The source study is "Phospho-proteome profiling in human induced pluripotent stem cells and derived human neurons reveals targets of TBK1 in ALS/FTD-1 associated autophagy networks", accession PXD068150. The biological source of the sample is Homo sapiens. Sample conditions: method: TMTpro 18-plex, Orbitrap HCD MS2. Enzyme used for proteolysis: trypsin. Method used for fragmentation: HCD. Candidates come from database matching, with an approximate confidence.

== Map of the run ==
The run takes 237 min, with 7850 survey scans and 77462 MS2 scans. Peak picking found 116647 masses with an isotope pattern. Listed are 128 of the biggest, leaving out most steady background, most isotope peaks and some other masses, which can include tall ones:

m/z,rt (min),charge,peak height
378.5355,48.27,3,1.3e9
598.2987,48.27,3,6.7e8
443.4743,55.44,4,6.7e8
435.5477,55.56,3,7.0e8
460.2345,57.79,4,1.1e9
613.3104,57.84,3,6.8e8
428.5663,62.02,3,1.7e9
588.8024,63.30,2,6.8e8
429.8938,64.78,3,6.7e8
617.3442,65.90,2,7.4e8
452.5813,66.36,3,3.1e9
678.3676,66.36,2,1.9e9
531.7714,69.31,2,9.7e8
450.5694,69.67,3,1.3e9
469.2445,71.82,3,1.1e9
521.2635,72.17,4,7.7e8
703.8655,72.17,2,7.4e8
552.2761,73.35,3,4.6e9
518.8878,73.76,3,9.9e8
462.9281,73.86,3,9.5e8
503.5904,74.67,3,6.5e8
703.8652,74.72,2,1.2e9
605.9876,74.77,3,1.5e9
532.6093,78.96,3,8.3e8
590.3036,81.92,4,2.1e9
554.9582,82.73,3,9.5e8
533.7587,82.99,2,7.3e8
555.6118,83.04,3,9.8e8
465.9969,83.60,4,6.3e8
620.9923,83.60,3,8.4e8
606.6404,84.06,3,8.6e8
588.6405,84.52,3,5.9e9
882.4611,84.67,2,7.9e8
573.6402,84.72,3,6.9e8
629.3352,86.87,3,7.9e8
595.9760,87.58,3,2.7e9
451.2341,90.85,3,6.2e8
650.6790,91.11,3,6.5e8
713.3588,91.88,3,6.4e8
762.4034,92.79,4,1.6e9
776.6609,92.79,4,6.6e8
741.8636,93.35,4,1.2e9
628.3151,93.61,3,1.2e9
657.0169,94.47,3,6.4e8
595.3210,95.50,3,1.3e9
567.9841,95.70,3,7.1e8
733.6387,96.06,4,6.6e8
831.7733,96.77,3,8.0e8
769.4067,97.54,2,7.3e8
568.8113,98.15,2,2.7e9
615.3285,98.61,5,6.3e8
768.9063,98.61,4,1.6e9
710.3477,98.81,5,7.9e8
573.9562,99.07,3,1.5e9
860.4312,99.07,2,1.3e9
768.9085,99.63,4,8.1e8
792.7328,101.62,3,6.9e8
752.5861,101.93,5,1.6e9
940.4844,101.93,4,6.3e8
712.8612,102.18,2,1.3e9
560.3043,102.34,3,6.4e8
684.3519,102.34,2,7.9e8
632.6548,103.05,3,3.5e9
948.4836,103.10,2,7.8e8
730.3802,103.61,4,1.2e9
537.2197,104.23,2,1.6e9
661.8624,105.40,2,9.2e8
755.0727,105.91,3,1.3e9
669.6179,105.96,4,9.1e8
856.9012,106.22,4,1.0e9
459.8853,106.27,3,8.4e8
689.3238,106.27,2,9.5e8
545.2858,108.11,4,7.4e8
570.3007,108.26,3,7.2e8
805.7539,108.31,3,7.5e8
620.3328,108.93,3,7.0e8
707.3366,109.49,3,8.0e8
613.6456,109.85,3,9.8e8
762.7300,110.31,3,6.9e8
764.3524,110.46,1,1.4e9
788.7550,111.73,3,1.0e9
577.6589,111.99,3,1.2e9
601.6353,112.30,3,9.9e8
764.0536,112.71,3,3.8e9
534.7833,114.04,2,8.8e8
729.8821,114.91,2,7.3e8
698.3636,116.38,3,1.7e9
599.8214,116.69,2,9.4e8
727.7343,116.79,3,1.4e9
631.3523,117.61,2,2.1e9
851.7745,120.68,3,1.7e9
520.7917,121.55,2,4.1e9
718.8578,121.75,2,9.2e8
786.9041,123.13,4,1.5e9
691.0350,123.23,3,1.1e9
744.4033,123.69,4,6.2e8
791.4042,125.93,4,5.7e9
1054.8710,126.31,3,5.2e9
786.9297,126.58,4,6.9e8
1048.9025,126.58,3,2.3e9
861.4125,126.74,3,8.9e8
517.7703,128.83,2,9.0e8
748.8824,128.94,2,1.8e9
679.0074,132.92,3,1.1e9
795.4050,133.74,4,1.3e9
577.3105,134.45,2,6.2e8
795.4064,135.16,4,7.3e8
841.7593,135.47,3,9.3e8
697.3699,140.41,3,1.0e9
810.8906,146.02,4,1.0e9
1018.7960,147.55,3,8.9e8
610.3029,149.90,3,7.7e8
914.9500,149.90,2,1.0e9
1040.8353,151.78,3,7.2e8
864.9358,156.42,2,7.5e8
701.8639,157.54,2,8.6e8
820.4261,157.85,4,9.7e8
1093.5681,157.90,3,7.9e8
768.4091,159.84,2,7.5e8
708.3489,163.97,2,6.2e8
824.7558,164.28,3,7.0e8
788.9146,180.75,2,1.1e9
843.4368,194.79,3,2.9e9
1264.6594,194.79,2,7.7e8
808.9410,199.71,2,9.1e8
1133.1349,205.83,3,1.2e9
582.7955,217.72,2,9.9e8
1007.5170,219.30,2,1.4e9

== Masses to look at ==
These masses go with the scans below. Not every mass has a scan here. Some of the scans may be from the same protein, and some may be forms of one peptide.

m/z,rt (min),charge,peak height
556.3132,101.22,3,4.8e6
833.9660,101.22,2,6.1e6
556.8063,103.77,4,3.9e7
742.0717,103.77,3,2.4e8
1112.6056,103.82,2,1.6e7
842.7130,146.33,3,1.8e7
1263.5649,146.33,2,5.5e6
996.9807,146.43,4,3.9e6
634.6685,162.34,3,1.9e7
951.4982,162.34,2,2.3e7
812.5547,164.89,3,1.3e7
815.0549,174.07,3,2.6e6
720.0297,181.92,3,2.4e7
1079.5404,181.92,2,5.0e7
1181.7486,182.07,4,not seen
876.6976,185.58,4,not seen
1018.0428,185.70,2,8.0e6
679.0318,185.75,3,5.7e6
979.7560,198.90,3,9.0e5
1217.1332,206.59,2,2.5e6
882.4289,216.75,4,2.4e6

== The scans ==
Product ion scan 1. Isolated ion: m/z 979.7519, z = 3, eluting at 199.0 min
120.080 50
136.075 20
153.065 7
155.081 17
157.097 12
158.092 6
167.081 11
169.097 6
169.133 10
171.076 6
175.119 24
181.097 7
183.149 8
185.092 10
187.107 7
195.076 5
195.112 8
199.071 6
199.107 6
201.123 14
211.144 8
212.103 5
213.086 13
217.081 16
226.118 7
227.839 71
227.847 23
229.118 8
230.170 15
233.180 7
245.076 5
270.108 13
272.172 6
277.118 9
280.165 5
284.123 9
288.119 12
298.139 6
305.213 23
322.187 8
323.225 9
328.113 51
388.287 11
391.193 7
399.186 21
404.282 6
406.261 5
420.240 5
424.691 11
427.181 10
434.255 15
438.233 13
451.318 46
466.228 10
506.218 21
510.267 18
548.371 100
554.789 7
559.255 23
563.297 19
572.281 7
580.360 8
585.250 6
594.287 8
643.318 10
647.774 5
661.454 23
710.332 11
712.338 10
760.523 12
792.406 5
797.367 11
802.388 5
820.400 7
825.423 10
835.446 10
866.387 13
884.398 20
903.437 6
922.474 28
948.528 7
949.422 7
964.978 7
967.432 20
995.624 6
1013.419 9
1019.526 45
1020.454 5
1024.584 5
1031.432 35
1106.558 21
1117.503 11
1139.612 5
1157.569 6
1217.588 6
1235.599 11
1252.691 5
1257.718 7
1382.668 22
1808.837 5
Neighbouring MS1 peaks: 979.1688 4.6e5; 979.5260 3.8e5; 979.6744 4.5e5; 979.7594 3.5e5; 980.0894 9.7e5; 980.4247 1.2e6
Fragment annotation: 120.080 [Imm-F] | 136.075 [Imm-Y] | 158.092 [y1-NH3] | 175.119 [y1] | 305.213 [whole tag] | 322.187 [y2] | 328.113 [internal PDD] | 406.261 [a1] | 427.181 [internal PDDV] | 434.255 [b1] | 510.267 [y9-H3PO4++] | 559.255 [y9++] | 563.297 [b2] | 572.281 [y4] | 643.318 [y5] | 710.332 [b3] | 712.338 [y6-H3PO4] | 797.367 [b4] | 820.400 [b5-CH4SO] | 825.423 [y7-H3PO4] | 866.387 [b5-H2O] | 884.398 [b5] | 922.474 [y8-H3PO4] | 967.432 [b6-CH4SO] | 1013.419 [b6-H2O] | 1019.526 [y9-H3PO4] | 1020.454 [y8] | 1031.432 [b6] | 1106.558 [y10-H3PO4] | 1117.503 [y9] | 1235.599 [y11-H3PO4] | 1382.668 [y12-H3PO4] | 1808.837 [y16-H3PO4]
Sequence: [+304.2071]-EEM[+15.9949]SSM[+15.9949]PDDVFESPPLS[+79.9663]ASYFR (99%)
Source protein: Inactive rhomboid protein 2 (RHBDF2, Q6PJF5)

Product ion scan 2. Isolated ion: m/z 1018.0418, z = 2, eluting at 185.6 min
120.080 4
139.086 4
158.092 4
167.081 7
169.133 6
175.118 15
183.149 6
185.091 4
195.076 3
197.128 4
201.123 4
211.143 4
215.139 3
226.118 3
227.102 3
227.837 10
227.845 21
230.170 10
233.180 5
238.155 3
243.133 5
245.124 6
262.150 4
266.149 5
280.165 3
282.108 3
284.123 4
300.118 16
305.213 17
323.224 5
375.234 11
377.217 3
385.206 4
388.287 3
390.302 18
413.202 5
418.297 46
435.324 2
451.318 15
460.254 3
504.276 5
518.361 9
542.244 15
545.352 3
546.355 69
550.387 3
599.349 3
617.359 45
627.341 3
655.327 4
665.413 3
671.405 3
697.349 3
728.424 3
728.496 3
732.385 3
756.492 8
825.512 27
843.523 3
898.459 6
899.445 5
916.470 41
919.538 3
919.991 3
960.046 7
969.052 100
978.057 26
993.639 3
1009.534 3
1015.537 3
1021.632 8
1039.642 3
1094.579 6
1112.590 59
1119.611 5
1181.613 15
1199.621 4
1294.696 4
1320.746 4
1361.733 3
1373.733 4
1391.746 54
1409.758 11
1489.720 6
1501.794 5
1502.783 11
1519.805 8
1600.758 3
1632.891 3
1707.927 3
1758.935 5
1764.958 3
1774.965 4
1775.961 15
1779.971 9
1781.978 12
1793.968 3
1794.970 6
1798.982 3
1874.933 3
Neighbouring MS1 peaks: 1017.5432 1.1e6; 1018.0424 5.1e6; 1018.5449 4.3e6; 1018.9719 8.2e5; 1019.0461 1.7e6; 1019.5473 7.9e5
Fragment annotation: 158.092 [y1-NH3] | 167.081 [internal PS-H2O] | 169.133 [internal PV-CO] | 175.118 [y1] | 183.149 [internal PL-CO] | 185.091 [internal PS] | 197.128 [internal PV] | 201.123 [internal IS] | 211.143 [internal PL] | 215.139 [internal IE-CO] | 226.118 [internal QP] | 243.133 [internal IE] | 245.124 [y2-NH3] | 262.150 [y2] | 282.108 [internal PSD-H2O] | 300.118 [internal PSD] | 305.213 [whole tag] | 375.234 [y3] | 390.302 [a1] | 413.202 [internal PSDI] | 418.297 [b1] | 504.276 [y4] | 518.361 [a2] | 542.244 [internal PSDIE] | 546.355 [b2] | 599.349 [y5-H2O] | 617.359 [y5] | 655.327 [internal PSDIEI] | 728.496 [a4] | 732.385 [y6] | 756.492 [b4] | 825.512 [b5-H3PO4] | 898.459 [y8-H2O] | 899.445 [y8-NH3] | 916.470 [y8] | 969.052 [prec-H3PO4++] | 1009.534 [prec-NH3++] | 1015.537 [y9] | 1021.632 [b7-H3PO4] | 1094.579 [y10-H2O] | 1112.590 [y10] | 1119.611 [b7] | 1181.613 [y11-H3PO4] | 1294.696 [y12-H3PO4] | 1320.746 [b10-H3PO4] | 1391.746 [y13-H3PO4] | 1489.720 [y13] | 1519.805 [y14-H3PO4] | 1600.758 [y14-NH3]
Sequence: [+304.2071]-LQPLS[+79.9663]PVPSDIEISR (99%)
Source protein: Monofunctional C1-tetrahydrofolate synthase, mitochondrial (MTHFD1L, Q6UB35)

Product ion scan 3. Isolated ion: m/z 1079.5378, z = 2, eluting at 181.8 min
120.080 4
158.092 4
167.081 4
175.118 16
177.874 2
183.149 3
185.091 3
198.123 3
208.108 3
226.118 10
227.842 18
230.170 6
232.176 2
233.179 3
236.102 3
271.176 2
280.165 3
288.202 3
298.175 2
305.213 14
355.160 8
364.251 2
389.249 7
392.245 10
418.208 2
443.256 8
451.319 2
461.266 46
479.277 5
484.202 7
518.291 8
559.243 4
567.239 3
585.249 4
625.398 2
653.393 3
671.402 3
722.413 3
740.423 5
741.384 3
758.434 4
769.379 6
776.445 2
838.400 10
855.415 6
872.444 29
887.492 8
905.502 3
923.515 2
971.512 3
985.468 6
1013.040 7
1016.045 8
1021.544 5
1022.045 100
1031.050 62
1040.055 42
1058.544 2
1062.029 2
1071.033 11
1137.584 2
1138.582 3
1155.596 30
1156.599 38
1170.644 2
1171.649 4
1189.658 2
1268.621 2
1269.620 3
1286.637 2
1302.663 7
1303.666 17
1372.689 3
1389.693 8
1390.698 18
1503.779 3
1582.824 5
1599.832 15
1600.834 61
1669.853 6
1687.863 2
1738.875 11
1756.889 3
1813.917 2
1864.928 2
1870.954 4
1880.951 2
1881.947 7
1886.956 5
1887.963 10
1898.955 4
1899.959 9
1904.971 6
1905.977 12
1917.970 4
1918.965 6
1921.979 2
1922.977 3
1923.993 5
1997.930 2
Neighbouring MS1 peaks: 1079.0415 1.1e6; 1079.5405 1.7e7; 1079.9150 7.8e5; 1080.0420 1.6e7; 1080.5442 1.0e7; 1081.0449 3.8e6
Fragment annotation: 120.080 [Imm-F] | 158.092 [y1-NH3] | 175.118 [y1] | 271.176 [y2-NH3] | 280.165 [internal PLS-H2O] | 288.202 [y2] | 298.175 [internal PLS] | 305.213 [whole tag] | 355.160 [internal PQE] | 364.251 [a1] | 389.249 [y3] | 392.245 [b1] | 461.266 [b2-H3PO4] | 484.202 [internal PQEE] | 518.291 [y4] | 559.243 [b2] | 585.249 [internal PQEET] | 671.402 [b4-H3PO4] | 741.384 [a4] | 758.434 [b5-H3PO4] | 769.379 [b4] | 838.400 [b5-H2O] | 855.415 [y7-NH3] | 872.444 [y7] | 905.502 [b6-H3PO4] | 971.512 [y8] | 985.468 [b6-H2O] | 1058.544 [y9] | 1071.033 [prec-NH3++] | 1137.584 [y10-H2O] | 1155.596 [y10] | 1156.599 [y10 isotope] | 1268.621 [b9-H2O] | 1269.620 [b9-H2O isotope] | 1286.637 [b9] | 1302.663 [y11] | 1389.693 [y12] | 1599.832 [y14]
Sequence: [+304.2071]-SS[+79.9663]PLSFPSVPQEETLR (99%)
Source protein: Zinc finger protein 777 (ZNF777, Q9ULD5)

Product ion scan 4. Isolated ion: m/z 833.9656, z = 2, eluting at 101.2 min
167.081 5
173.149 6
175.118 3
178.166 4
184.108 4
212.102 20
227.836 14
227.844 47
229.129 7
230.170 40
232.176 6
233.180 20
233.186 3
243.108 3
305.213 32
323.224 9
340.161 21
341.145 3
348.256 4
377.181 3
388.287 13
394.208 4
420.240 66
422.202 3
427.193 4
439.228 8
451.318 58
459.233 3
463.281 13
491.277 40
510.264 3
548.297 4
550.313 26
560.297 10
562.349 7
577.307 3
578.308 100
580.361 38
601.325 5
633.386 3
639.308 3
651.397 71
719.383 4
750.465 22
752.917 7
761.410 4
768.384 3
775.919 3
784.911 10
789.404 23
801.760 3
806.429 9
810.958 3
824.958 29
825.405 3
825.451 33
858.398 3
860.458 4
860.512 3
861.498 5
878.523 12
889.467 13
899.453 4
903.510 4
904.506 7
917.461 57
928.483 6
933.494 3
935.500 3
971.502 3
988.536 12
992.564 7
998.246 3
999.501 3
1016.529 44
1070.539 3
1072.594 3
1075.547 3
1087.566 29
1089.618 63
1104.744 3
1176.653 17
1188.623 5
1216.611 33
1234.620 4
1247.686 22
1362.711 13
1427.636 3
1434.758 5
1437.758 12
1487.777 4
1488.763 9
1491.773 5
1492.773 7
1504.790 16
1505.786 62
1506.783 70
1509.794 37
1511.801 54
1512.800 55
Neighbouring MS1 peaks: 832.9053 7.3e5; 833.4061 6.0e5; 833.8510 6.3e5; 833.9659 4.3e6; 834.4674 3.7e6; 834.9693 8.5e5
Fragment annotation: 184.108 [internal PN-CO] | 212.102 [internal PN] | 243.108 [internal NQ] | 305.213 [whole tag] | 340.161 [internal PNQ] | 420.240 [b1] | 427.193 [internal SPNQ] | 439.228 [internal PNQV] | 451.318 [y1] | 463.281 [a2] | 491.277 [b2] | 510.264 [internal PNQVA] | 550.313 [a3] | 560.297 [b3-H2O] | 562.349 [y2-H2O] | 578.308 [b3] | 580.361 [y2] | 633.386 [y3-H2O] | 639.308 [internal PNQVAE] | 651.397 [y3] | 750.465 [y4] | 761.410 [a5] | 789.404 [b5] | 824.958 [prec-H2O++] | 825.451 [prec-NH3++] | 860.512 [y5-H2O] | 861.498 [y5-NH3] | 878.523 [y5] | 889.467 [a6] | 899.453 [b6-H2O] | 917.461 [b6] | 988.536 [a7] | 992.564 [y6] | 999.501 [b7-NH3] | 1016.529 [b7] | 1070.539 [b8-NH3] | 1072.594 [y7-NH3] | 1087.566 [b8] | 1089.618 [y7] | 1176.653 [y8] | 1216.611 [b9] | 1247.686 [y9]
Sequence: [+304.2071]-DASPNQVAEK[+304.2071] (99%)
Source protein: ER membrane protein complex subunit 8 (EMC8, O43402)

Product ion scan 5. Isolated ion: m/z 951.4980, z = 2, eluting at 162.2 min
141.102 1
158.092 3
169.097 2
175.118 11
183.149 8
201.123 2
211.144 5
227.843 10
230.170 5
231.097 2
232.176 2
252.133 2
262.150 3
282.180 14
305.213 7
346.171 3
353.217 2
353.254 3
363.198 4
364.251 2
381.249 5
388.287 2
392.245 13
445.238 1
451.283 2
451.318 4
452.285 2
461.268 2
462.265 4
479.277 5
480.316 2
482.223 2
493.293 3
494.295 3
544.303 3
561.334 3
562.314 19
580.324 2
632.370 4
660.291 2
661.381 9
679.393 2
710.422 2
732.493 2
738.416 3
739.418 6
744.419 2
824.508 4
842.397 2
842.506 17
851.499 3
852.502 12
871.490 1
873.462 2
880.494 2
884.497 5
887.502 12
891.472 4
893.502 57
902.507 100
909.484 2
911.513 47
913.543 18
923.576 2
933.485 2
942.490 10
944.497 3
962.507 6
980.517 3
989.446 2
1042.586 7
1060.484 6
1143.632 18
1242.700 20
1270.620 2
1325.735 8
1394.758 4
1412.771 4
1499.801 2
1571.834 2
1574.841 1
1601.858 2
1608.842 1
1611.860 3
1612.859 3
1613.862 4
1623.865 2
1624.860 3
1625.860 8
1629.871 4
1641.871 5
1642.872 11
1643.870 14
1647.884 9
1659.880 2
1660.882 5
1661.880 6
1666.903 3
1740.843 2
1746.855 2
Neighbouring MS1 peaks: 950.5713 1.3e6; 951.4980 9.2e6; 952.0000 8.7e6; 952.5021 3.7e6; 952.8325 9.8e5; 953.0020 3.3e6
Fragment annotation: 141.102 [internal AP-CO] | 158.092 [y1-NH3] | 169.097 [internal AP] | 175.118 [y1] | 183.149 [internal PI-CO] | 201.123 [internal VT] | 211.144 [internal PI] | 231.097 [internal TE] | 262.150 [y2] | 282.180 [internal API] | 305.213 [whole tag] | 346.171 [y3-NH3] | 353.217 [internal APIA] | 363.198 [y3] | 364.251 [a1] | 381.249 [internal PIAV] | 392.245 [b1] | 445.238 [y4-NH3] | 451.283 [a2] | 461.268 [b2-H2O] | 462.265 [y4] | 479.277 [b2] | 480.316 [internal PIAVV] | 544.303 [y5-NH3] | 561.334 [y5] | 562.314 [b3-H3PO4] | 632.370 [y6] | 660.291 [b3] | 661.381 [b4-H3PO4] | 842.397 [b5-H2O] | 842.506 [y8] | 891.472 [b6-H3PO4] | 902.507 [prec-H3PO4++] | 913.543 [y9] | 942.490 [prec-H2O++] | 962.507 [b7-H3PO4] | 989.446 [b6] | 1042.586 [y10] | 1060.484 [b7] | 1143.632 [y11] | 1242.700 [y12] | 1270.620 [b9] | 1325.735 [y13-H3PO4] | 1412.771 [y14-H3PO4]
Sequence: [+304.2071]-SST[+79.9663]VTEAPIAVVTSR (98%)
Source protein: Serine/threonine-protein kinase Nek9 (NEK9, Q8TD19)

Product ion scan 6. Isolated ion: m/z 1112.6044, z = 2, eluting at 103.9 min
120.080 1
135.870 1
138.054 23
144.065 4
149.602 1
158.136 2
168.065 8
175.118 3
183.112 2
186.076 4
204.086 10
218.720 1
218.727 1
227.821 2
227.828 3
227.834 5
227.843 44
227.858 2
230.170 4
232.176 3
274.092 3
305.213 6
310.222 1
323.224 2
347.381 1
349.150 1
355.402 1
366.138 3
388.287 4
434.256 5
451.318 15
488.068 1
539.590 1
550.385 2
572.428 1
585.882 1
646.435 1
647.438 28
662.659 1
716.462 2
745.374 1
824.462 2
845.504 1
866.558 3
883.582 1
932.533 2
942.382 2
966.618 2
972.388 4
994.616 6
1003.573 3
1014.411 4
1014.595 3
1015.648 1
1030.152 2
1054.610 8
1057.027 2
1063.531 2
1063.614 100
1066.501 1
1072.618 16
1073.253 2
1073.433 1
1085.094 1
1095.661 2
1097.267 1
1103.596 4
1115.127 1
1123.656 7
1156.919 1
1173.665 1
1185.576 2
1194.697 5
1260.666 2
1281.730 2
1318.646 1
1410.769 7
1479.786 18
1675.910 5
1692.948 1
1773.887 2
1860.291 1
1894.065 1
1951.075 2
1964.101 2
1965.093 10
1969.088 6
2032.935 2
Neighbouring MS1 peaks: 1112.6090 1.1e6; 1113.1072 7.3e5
Fragment annotation: 305.213 [whole tag] | 434.256 [b1] | 451.318 [y1] | 550.385 [y2] | 647.438 [y3] | 716.462 [y4-H3PO4] | 845.504 [y5-H3PO4] | 866.558 [b2] | 932.533 [y6-H3PO4] | 966.618 [a3] | 994.616 [b3] | 1003.573 [y7-H3PO4] | 1063.614 [prec-H3PO4++] | 1095.661 [a4] | 1103.596 [prec-H2O++] | 1123.656 [b4] | 1194.697 [b5] | 1260.666 [y9-H3PO4] | 1281.730 [b6] | 1410.769 [b7] | 1479.786 [b8-H3PO4] | 1675.910 [b10-H3PO4] | 1773.887 [b10]
Sequence: [+304.2071]-EK[+304.2071]QEASES[+79.9663]PVK[+304.2071] (99%)
Source protein: Forkhead box protein K2 (FOXK2, Q01167)

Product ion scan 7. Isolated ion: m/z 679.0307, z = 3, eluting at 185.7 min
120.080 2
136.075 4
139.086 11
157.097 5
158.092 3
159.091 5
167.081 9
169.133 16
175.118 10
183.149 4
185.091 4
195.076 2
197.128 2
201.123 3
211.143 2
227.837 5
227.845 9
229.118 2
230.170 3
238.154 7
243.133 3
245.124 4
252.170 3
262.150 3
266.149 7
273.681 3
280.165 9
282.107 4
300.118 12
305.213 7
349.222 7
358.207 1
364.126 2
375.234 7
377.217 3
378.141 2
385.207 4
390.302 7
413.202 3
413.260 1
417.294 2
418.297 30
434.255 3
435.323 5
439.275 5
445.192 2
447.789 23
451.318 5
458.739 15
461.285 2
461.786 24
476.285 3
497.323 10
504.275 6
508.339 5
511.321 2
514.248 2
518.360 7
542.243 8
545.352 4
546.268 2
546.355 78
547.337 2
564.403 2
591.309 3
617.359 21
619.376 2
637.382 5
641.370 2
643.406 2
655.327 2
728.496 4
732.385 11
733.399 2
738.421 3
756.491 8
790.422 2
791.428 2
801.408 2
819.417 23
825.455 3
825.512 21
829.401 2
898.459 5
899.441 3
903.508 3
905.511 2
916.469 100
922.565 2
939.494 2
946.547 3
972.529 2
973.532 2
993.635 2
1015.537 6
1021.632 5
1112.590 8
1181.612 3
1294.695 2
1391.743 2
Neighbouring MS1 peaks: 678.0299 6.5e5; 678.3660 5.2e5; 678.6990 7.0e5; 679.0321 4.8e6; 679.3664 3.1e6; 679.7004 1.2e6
Same neutral mass as scan 2, at another charge and at about the same time. The peaks in common include that scan's y2, y3, y4, y5, y6, y8, y9 and y10.
Fragment annotation: 157.097 [internal PS-CO] | 158.092 [y1-NH3] | 167.081 [internal PS-H2O] | 169.133 [internal PV-CO] | 175.118 [y1] | 183.149 [internal PL-CO] | 185.091 [internal PS] | 197.128 [internal PV] | 201.123 [internal IS] | 211.143 [internal PL] | 229.118 [internal DI] | 243.133 [internal IE] | 245.124 [y2-NH3] | 262.150 [y2] | 282.107 [internal PSD-H2O] | 300.118 [internal PSD] | 305.213 [whole tag] | 358.207 [y3-NH3] | 364.126 [internal S[+79.9663]PV] | 375.234 [y3] | 378.141 [internal PLS[+79.9663]] | 390.302 [a1] | 413.202 [internal PSDI] | 418.297 [b1] | 445.192 [internal SDIE] | 458.739 [y8++] | 504.275 [y4] | 518.360 [a2] | 542.243 [internal PSDIE] | 546.355 [b2] | 591.309 [y11-H3PO4++] | 617.359 [y5] | 643.406 [b3] | 655.327 [internal PSDIEI] | 728.496 [a4] | 732.385 [y6] | 756.491 [b4] | 801.408 [y7-H2O] | 819.417 [y7] | 825.512 [b5-H3PO4] | 898.459 [y8-H2O] | 899.441 [y8-NH3] | 916.469 [y8] | 922.565 [b6-H3PO4] | 1015.537 [y9] | 1021.632 [b7-H3PO4] | 1112.590 [y10] | 1181.612 [y11-H3PO4] | 1294.695 [y12-H3PO4] | 1391.743 [y13-H3PO4]
Sequence: [+304.2071]-LQPLS[+79.9663]PVPSDIEISR (99%)
Source protein: Monofunctional C1-tetrahydrofolate synthase, mitochondrial (MTHFD1L, Q6UB35)

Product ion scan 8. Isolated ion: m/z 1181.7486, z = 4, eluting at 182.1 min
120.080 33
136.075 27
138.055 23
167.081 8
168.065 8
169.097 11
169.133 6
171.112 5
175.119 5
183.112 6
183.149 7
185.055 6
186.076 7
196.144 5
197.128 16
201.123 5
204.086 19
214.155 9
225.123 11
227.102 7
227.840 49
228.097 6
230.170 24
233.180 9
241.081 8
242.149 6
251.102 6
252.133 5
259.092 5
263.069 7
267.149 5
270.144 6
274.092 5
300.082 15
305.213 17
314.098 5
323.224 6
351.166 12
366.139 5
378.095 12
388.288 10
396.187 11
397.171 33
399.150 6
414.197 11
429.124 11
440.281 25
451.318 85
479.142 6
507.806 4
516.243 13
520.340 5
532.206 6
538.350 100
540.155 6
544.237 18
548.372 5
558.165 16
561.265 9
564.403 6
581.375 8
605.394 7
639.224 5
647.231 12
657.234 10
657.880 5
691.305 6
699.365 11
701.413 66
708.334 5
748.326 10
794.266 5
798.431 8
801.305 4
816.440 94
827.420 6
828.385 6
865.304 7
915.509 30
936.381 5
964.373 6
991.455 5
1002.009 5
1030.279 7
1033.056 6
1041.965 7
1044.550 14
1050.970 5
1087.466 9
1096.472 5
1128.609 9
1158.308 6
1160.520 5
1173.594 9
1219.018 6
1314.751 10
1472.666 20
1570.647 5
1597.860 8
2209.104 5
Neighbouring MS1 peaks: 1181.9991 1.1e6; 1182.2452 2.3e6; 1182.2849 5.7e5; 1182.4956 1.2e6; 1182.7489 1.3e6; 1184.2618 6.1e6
Fragment annotation: no assignments
Sequence: no peptide assigned

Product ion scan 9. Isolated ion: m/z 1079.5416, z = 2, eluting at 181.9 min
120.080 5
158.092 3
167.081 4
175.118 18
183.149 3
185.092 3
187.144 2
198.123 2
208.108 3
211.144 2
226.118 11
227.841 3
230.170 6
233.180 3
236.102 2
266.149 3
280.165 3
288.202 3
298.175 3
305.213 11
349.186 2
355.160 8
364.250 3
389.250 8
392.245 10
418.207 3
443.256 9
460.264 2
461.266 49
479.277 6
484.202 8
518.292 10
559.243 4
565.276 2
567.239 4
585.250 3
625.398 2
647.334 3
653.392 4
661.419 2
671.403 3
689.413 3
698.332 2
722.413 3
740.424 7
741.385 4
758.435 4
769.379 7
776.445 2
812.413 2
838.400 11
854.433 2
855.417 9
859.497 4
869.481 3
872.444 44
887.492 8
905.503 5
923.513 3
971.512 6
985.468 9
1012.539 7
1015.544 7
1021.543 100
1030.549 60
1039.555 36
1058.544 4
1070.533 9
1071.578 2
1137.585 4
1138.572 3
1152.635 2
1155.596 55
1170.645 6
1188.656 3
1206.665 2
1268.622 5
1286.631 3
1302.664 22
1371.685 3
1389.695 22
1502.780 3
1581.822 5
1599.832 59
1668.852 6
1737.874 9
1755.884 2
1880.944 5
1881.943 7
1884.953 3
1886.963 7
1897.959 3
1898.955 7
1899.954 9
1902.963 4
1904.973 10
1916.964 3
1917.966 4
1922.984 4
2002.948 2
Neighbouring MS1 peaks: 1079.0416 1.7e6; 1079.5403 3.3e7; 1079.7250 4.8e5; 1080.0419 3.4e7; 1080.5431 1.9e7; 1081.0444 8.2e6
The same precursor as scan 3 and at about the same time. Shared peaks include that scan's y4, y7, y8, y9, y10, y11, y12 and y14.
Fragment annotation: 120.080 [Imm-F] | 158.092 [y1-NH3] | 167.081 [internal PS-H2O] | 175.118 [y1] | 183.149 [internal PL-CO] | 185.092 [internal PS] | 198.123 [internal PQ-CO] | 211.144 [internal PL] | 226.118 [internal PQ] | 280.165 [internal PLS-H2O] | 288.202 [y2] | 298.175 [internal PLS] | 305.213 [whole tag] | 355.160 [internal PQE] | 364.250 [a1] | 389.250 [y3] | 392.245 [b1] | 461.266 [b2-H3PO4] | 484.202 [internal PQEE] | 518.292 [y4] | 559.243 [b2] | 585.250 [internal PQEET] | 647.334 [y5] | 671.403 [b4-H3PO4] | 698.332 [internal PQEETL] | 741.385 [a4] | 758.435 [b5-H3PO4] | 769.379 [b4] | 838.400 [b5-H2O] | 854.433 [y7-H2O] | 855.417 [y7-NH3] | 872.444 [y7] | 905.503 [b6-H3PO4] | 971.512 [y8] | 985.468 [b6-H2O] | 1030.549 [prec-H3PO4++] | 1058.544 [y9] | 1070.533 [prec-H2O++] | 1137.585 [y10-H2O] | 1138.572 [y10-NH3] | 1155.596 [y10] | 1188.656 [b9-H3PO4] | 1268.622 [b9-H2O] | 1286.631 [b9] | 1302.664 [y11] | 1371.685 [y12-H2O] | 1389.695 [y12] | 1502.780 [y13] | 1581.822 [y14-H2O] | 1599.832 [y14] | 1668.852 [y15-H3PO4]
Sequence: [+304.2071]-SS[+79.9663]PLSFPSVPQEETLR (99%)
Source protein: Zinc finger protein 777 (ZNF777, Q9ULD5)

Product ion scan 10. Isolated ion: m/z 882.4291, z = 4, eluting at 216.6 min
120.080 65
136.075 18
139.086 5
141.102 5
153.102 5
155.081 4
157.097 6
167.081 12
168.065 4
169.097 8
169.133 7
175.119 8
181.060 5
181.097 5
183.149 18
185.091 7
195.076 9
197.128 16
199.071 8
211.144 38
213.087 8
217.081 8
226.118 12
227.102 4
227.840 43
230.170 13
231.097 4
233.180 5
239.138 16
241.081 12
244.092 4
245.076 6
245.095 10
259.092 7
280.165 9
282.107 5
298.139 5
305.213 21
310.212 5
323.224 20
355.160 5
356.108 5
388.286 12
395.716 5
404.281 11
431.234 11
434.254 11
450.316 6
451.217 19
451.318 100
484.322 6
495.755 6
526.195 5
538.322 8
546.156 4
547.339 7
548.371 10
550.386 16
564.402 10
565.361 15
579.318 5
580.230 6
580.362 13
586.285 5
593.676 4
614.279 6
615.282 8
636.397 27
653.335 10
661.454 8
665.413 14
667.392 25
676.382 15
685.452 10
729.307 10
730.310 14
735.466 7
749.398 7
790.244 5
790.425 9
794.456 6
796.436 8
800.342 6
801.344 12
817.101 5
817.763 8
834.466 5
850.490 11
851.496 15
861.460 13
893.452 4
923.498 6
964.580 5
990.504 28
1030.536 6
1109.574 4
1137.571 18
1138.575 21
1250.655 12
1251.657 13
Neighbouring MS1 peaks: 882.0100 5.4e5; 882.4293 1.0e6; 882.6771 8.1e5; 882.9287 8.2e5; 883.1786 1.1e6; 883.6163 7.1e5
Fragment annotation: 120.080 [Imm-F] | 305.213 [whole tag] | 434.254 [b1] | 451.318 [y1] | 547.339 [b2] | 580.362 [y2] | 667.392 [y3] | 676.382 [b3] | 790.425 [b4] | 796.436 [y4] | 861.460 [b5] | 990.504 [b6] | 1030.536 [y6] | 1109.574 [a7] | 1137.571 [b7] | 1138.575 [b7 isotope] | 1250.655 [b8] | 1251.657 [b8 isotope]
Sequence: [+304.2071]-ELENAEFIPM[+15.9949]PDS[+79.9663]PSPLSAAFSESEK[+304.2071] (45%) / [+304.2071]-ELENAEFIPM[+15.9949]PDSPS[+79.9663]PLSAAFSESEK[+304.2071] (45%) / [+304.2071]-ELENAEFIPM[+15.9949]PDSPSPLS[+79.9663]AAFSESEK[+304.2071] (10%)
Source protein: Serine/threonine-protein kinase Nek9 (NEK9, Q8TD19)

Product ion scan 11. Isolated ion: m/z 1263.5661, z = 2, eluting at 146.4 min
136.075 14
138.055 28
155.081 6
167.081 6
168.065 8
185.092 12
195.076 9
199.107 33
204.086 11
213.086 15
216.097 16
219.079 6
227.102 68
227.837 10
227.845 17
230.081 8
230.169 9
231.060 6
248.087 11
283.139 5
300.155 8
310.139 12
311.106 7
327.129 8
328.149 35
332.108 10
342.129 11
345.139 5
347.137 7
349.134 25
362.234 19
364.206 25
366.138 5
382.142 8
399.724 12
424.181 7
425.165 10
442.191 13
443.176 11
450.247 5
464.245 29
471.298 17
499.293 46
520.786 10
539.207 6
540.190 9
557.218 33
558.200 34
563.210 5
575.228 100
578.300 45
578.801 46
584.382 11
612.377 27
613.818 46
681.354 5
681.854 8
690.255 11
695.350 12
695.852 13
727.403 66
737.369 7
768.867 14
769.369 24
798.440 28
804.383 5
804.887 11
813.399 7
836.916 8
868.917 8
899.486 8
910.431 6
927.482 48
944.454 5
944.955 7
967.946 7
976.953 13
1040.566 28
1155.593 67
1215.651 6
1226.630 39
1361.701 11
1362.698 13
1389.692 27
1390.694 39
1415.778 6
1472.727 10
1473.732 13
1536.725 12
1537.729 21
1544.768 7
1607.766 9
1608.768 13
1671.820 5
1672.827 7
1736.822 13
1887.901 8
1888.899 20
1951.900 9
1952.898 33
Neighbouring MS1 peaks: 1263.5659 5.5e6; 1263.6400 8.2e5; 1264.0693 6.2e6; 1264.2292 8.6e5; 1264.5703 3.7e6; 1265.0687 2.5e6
Fragment annotation: 136.075 [Imm-Y] | 185.092 [internal DP-CO] | 199.107 [internal PE-CO] | 213.086 [internal DP] | 216.097 [internal TN] | 219.079 [internal M[+15.9949]A] | 227.102 [internal PE] | 231.060 [y2-NH3] | 248.087 [y2] | 300.155 [internal LDA] | 310.139 [internal PET-H2O] | 311.106 [internal YM[+15.9949]] | 327.129 [internal QTD-H2O] | 328.149 [internal PET] | 332.108 [y3-NH3] | 342.129 [internal DPE] | 345.139 [internal QTD] | 347.137 [internal M[+15.9949]AQ] | 349.134 [y3] | 362.234 [b1] | 382.142 [internal AYM[+15.9949]] | 442.191 [internal QTDP] | 443.176 [internal TDPE] | 471.298 [a2] | 499.293 [b2] | 557.218 [y5-H2O] | 558.200 [y5-NH3] | 575.228 [y5] | 584.382 [a3] | 612.377 [b3] | 690.255 [y6] | 695.350 [b10++] | 695.852 [b10++ isotope] | 727.403 [b4] | 768.867 [b11++] | 769.369 [b11++ isotope] | 798.440 [b5] | 804.383 [b12++] | 899.486 [a6] | 910.431 [b14-NH3++] | 927.482 [b6] | 967.946 [b15-NH3++] | 1040.566 [b7] | 1155.593 [b8] | 1226.630 [b9] | 1361.701 [a10] | 1362.698 [a10 isotope] | 1389.692 [b10] | 1390.694 [b10 isotope] | 1472.727 [b11-CH4SO] | 1473.732 [b11-CH4SO isotope] | 1536.725 [b11] | 1537.729 [b11 isotope] | 1607.766 [b12] | 1608.768 [b12 isotope] | 1671.820 [b13-CH4SO] | 1672.827 [b13-CH4SO isotope] | 1887.901 [b15-CH4SO] | 1951.900 [b15]
Sequence: [+304.2071]-GHLDAELDAYM[+15.9949]AQTDPETND (99%)
Source protein: Chromatin target of PRMT1 protein (CHTOP, Q9Y3Y2)

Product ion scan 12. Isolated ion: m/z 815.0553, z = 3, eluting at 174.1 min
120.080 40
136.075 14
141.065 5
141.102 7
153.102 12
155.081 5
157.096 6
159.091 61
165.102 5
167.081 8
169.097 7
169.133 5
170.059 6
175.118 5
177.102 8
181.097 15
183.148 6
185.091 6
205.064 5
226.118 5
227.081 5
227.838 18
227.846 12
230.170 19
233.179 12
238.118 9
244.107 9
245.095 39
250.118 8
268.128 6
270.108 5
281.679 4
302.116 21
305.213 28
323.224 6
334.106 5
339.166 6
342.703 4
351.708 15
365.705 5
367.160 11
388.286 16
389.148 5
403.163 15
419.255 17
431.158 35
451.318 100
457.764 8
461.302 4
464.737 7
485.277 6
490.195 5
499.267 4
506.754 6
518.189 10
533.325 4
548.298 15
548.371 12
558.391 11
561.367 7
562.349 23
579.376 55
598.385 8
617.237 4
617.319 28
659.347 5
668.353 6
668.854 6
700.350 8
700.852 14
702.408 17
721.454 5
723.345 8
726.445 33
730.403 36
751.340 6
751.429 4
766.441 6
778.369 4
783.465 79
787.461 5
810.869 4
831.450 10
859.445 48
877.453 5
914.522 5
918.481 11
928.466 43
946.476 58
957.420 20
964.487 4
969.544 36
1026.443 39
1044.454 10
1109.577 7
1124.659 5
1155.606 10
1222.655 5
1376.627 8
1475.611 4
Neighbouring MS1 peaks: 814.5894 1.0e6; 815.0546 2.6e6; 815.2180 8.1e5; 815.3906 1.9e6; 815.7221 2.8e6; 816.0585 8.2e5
Fragment annotation: 120.080 [Imm-F] | 157.096 [internal SP-CO] | 159.091 [Imm-W] | 167.081 [internal SP-H2O] | 185.091 [internal SP] | 205.064 [internal M[+15.9949]G] | 244.107 [internal WG] | 245.095 [internal PM[+15.9949]] | 281.679 [y2-NH3++] | 302.116 [internal PM[+15.9949]G] | 305.213 [whole tag] | 334.106 [internal M[+15.9949]GE] | 389.148 [internal SPM[+15.9949]G] | 419.255 [b1] | 431.158 [internal PM[+15.9949]GE] | 451.318 [y1] | 485.277 [y5++] | 548.298 [b2] | 561.367 [y2-H2O] | 562.349 [y2-NH3] | 579.376 [y2] | 617.237 [internal PM[+15.9949]GEW] | 617.319 [b3-H3PO4] | 668.353 [y9-CH4SO++] | 668.854 [y9-CH4SO++ isotope] | 700.350 [y9++] | 726.445 [y3] | 730.403 [b4-H3PO4] | 766.441 [y4-NH3] | 783.465 [y4] | 859.445 [b5-H3PO4] | 946.476 [b6-H3PO4] | 957.420 [b5] | 969.544 [y5] | 1026.443 [b6-H2O] | 1044.454 [b6] | 1155.606 [y7] | 1376.627 [b10-H3PO4]
Sequence: [+304.2071]-NES[+79.9663]LESPM[+15.9949]GEWGFQK[+304.2071] (99%)
Source protein: Starch-binding domain-containing protein 1 (STBD1, O95210)

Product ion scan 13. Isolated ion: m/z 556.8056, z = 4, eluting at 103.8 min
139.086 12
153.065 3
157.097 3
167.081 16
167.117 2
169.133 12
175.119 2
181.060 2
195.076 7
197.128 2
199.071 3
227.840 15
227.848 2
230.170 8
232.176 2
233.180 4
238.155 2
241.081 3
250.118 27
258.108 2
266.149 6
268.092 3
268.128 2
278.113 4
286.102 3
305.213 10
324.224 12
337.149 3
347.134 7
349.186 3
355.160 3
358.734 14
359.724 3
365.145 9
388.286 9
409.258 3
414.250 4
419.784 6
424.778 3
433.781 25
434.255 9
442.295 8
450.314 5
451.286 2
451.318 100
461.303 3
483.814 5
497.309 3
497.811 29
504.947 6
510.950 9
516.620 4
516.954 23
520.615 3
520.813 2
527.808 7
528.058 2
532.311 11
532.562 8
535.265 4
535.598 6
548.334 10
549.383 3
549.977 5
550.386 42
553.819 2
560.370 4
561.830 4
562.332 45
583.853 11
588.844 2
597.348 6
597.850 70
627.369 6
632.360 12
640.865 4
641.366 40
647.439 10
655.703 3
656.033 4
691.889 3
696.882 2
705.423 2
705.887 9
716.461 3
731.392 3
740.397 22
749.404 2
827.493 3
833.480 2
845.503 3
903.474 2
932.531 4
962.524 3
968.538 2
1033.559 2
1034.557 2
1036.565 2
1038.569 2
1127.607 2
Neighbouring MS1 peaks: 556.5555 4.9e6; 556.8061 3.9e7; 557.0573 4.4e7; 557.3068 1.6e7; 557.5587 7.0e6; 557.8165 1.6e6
The same neutral mass as scan 6, at another charge and at about the same time. The peaks in common include scan 6's b1, y1, y2 and y3.
Fragment annotation: 169.133 [internal PV-CO] | 197.128 [internal PV] | 258.108 [internal QE] | 305.213 [whole tag] | 324.224 [y3++] | 358.734 [y4-H3PO4++] | 424.778 [b2-H2O++] | 433.781 [b2++] | 434.255 [b1] | 451.318 [y1] | 497.811 [b3++] | 532.311 [prec-H3PO4++++] | 532.562 [prec-H3PO4++++ isotope] | 550.386 [y2] | 553.819 [b4-NH3++] | 562.332 [b4++] | 588.844 [b5-H2O++] | 597.850 [b5++] | 632.360 [b6-H2O++] | 641.366 [b6++] | 647.439 [y3] | 696.882 [b7-H2O++] | 705.887 [b7++] | 716.461 [y4-H3PO4] | 740.397 [b8-H3PO4++] | 845.503 [y5-H3PO4] | 932.531 [y6-H3PO4]
Sequence: [+304.2071]-EK[+304.2071]QEASES[+79.9663]PVK[+304.2071] (95%)
Source protein: Forkhead box protein K2 (FOXK2, Q01167)

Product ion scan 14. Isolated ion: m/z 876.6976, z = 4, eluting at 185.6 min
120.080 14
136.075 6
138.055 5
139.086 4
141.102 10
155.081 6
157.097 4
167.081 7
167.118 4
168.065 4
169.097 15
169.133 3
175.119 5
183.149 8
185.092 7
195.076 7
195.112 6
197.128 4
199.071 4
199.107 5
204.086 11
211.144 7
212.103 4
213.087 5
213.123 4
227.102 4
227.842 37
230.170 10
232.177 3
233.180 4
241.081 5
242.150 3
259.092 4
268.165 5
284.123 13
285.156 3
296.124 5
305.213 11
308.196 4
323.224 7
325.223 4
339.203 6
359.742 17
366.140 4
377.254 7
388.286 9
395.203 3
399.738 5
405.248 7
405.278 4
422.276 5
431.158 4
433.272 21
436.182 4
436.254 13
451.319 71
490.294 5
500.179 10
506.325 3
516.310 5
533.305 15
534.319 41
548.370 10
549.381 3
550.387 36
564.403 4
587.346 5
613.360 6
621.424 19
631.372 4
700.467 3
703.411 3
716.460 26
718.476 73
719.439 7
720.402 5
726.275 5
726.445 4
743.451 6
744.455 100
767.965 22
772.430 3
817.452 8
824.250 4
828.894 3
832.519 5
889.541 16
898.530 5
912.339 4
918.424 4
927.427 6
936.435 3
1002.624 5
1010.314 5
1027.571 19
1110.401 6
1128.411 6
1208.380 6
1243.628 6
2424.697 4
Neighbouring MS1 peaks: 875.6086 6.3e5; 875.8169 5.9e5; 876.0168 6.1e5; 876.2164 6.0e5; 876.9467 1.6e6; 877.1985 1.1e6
Fragment annotation: 141.102 [internal PA-CO] | 155.081 [internal PG] | 157.097 [internal SP-CO] | 167.081 [internal SP-H2O] | 167.118 [internal PP-CO] | 169.097 [internal PA] | 183.149 [internal PL-CO] | 185.092 [internal SP] | 195.112 [internal PP] | 199.107 [internal TP] | 211.144 [internal PL] | 212.103 [internal NP] | 227.102 [internal PE] | 241.081 [internal EE-H2O] | 242.150 [internal LQ] | 259.092 [internal EE] | 268.165 [internal LPG] | 284.123 [internal PGE] | 285.156 [internal LGN] | 305.213 [whole tag] | 308.196 [internal PLP] | 339.203 [internal PLQ] | 359.742 [y4++] | 405.248 [internal PPPL] | 405.278 [a1] | 431.158 [internal PGEM[+15.9949]] | 433.272 [b1] | 436.254 [internal PPLQ] | 451.319 [y1] | 506.325 [a2] | 516.310 [b2-H2O] | 533.305 [internal PPPLQ] | 534.319 [b2] | 550.387 [y2] | 613.360 [b3-H2O] | 621.424 [y3] | 631.372 [b3] | 700.467 [y4-H2O] | 716.460 [a4] | 718.476 [y4] | 719.439 [y11++] | 726.445 [b4-H2O] | 744.455 [b4] | 767.965 [y12++] | 832.519 [y5] | 889.541 [y6] | 898.530 [b6] | 1002.624 [y7] | 1027.571 [b7] | 1243.628 [b9-H3PO4]
Sequence: [+304.2071]-QTPLPGEM[+15.9949]S[+79.9663]PEGEESPPPLQLGNPAVK[+304.2071] (80%) / [+304.2071]-QTPLPGEM[+15.9949]SPEGEES[+79.9663]PPPLQLGNPAVK[+304.2071] (20%)
Source protein: Zinc finger protein 777 (ZNF777, Q9ULD5)

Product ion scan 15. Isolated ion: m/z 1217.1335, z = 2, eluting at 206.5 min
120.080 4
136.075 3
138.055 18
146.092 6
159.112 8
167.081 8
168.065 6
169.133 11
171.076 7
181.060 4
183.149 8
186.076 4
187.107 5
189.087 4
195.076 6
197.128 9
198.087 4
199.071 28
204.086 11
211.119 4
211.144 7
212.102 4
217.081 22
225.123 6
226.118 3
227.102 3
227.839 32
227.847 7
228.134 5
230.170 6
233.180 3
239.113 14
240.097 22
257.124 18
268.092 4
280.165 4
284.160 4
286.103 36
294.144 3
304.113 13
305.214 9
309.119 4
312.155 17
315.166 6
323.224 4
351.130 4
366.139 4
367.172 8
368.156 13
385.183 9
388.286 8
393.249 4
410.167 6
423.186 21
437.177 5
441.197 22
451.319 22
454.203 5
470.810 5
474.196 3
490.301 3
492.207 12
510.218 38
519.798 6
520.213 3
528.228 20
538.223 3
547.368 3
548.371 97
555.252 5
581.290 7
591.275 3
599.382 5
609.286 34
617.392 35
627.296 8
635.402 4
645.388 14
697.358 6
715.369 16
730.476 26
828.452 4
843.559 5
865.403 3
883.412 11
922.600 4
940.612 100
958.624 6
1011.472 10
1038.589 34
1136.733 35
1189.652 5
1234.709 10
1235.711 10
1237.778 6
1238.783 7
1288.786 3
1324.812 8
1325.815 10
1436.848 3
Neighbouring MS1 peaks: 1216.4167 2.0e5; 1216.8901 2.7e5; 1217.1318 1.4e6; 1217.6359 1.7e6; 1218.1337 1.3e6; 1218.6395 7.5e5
Fragment annotation: no assignments
Sequence: no peptide assigned

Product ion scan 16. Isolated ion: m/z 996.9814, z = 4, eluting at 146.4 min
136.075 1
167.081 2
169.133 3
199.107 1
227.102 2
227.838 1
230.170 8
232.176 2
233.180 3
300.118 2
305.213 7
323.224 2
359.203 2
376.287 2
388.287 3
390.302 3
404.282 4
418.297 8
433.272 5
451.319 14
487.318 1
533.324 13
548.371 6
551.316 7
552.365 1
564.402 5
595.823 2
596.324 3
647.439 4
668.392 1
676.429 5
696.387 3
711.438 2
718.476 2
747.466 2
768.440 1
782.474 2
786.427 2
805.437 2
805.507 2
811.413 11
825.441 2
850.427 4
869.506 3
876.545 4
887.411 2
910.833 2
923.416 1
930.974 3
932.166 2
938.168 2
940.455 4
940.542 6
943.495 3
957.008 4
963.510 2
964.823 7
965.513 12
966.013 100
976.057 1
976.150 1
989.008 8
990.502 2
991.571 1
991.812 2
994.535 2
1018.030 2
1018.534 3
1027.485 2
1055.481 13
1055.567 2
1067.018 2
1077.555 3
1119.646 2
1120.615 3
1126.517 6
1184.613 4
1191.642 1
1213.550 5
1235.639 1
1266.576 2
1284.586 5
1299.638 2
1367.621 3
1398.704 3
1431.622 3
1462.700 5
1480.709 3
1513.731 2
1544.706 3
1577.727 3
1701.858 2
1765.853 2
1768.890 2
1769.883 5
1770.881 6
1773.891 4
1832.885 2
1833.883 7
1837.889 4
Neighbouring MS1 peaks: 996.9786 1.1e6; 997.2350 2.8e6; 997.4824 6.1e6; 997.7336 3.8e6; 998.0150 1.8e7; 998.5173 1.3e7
Fragment annotation: 305.213 [whole tag] | 376.287 [a1] | 404.282 [b1] | 451.319 [y1] | 487.318 [b2-CH4SO] | 548.371 [y2] | 551.316 [b2] | 786.427 [b5-CH4SO] | 850.427 [b5] | 887.411 [y5] | 963.510 [b6] | 1018.030 [y14-H3PO4++] | 1018.534 [y14-H3PO4++ isotope] | 1067.018 [y14++] | 1077.555 [b7] | 1462.700 [y22-H3PO4++]
Sequence: [+304.2071]-VM[+15.9949]PSDLNLM[+15.9949]ADNSQPENEK[+304.2071]EASGGDS[+79.9663]PK[+304.2071] (80%) / [+304.2071]-VM[+15.9949]PSDLNLM[+15.9949]ADNSQPENEK[+304.2071]EAS[+79.9663]GGDSPK[+304.2071] (10%)
Source protein: Forkhead box protein K2 (FOXK2, Q01167)

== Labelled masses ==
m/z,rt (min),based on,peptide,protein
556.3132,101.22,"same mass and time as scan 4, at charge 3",[+304.2071]-DASPNQVAEK[+304.2071],EMC8
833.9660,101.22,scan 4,[+304.2071]-DASPNQVAEK[+304.2071],EMC8
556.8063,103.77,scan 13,[+304.2071]-EK[+304.2071]QEASES[+79.9663]PVK[+304.2071],FOXK2
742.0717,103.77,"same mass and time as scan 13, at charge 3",[+304.2071]-EK[+304.2071]QEASES[+79.9663]PVK[+304.2071],FOXK2
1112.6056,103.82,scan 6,[+304.2071]-EK[+304.2071]QEASES[+79.9663]PVK[+304.2071],FOXK2
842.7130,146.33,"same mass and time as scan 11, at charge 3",[+304.2071]-GHLDAELDAYM[+15.9949]AQTDPETND,CHTOP
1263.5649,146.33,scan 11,[+304.2071]-GHLDAELDAYM[+15.9949]AQTDPETND,CHTOP
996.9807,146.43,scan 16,[+304.2071]-VM[+15.9949]PSDLNLM[+15.9949]ADNSQPENEK[+304.2071]EASGGDS[+79.9663]PK[+304.2071] (site uncertain),FOXK2
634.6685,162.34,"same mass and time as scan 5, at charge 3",[+304.2071]-SST[+79.9663]VTEAPIAVVTSR,NEK9
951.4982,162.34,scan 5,[+304.2071]-SST[+79.9663]VTEAPIAVVTSR,NEK9
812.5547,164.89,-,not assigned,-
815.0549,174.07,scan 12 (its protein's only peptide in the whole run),[+304.2071]-NES[+79.9663]LESPM[+15.9949]GEWGFQK[+304.2071],STBD1 (rests on one peptide)
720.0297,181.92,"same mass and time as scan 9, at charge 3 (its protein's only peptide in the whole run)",[+304.2071]-SS[+79.9663]PLSFPSVPQEETLR,ZNF777 (rests on one peptide)
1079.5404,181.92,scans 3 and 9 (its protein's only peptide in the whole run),[+304.2071]-SS[+79.9663]PLSFPSVPQEETLR,ZNF777 (rests on one peptide)
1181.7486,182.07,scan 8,not assigned,-
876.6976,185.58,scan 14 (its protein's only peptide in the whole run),[+304.2071]-QTPLPGEM[+15.9949]S[+79.9663]PEGEESPPPLQLGNPAVK[+304.2071] (site uncertain),ZNF777 (rests on one peptide)
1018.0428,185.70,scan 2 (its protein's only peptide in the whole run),[+304.2071]-LQPLS[+79.9663]PVPSDIEISR,MTHFD1L (rests on one peptide)
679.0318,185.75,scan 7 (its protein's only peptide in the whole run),[+304.2071]-LQPLS[+79.9663]PVPSDIEISR,MTHFD1L (rests on one peptide)
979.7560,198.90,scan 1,[+304.2071]-EEM[+15.9949]SSM[+15.9949]PDDVFESPPLS[+79.9663]ASYFR,RHBDF2
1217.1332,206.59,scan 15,not assigned,-
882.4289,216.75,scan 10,[+304.2071]-ELENAEFIPM[+15.9949]PDS[+79.9663]PSPLSAAFSESEK[+304.2071] (site uncertain),NEK9

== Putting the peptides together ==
- Scans 3, 9 and 14: 2 peptides of Zinc finger protein 777 (ZNF777, Q9ULD5). These scans cover residues 6-21 and 488-514 of its 831 residues.
- Scans 5 and 10: 2 peptides of Serine/threonine-protein kinase Nek9 (NEK9, Q8TD19). These scans cover residues 331-345 and 815-840 of its 979 residues.
- Scans 6, 13 and 16: 2 peptides of Forkhead box protein K2 (FOXK2, Q01167). These scans cover residues 163-173 and 227-254 of its 660 residues.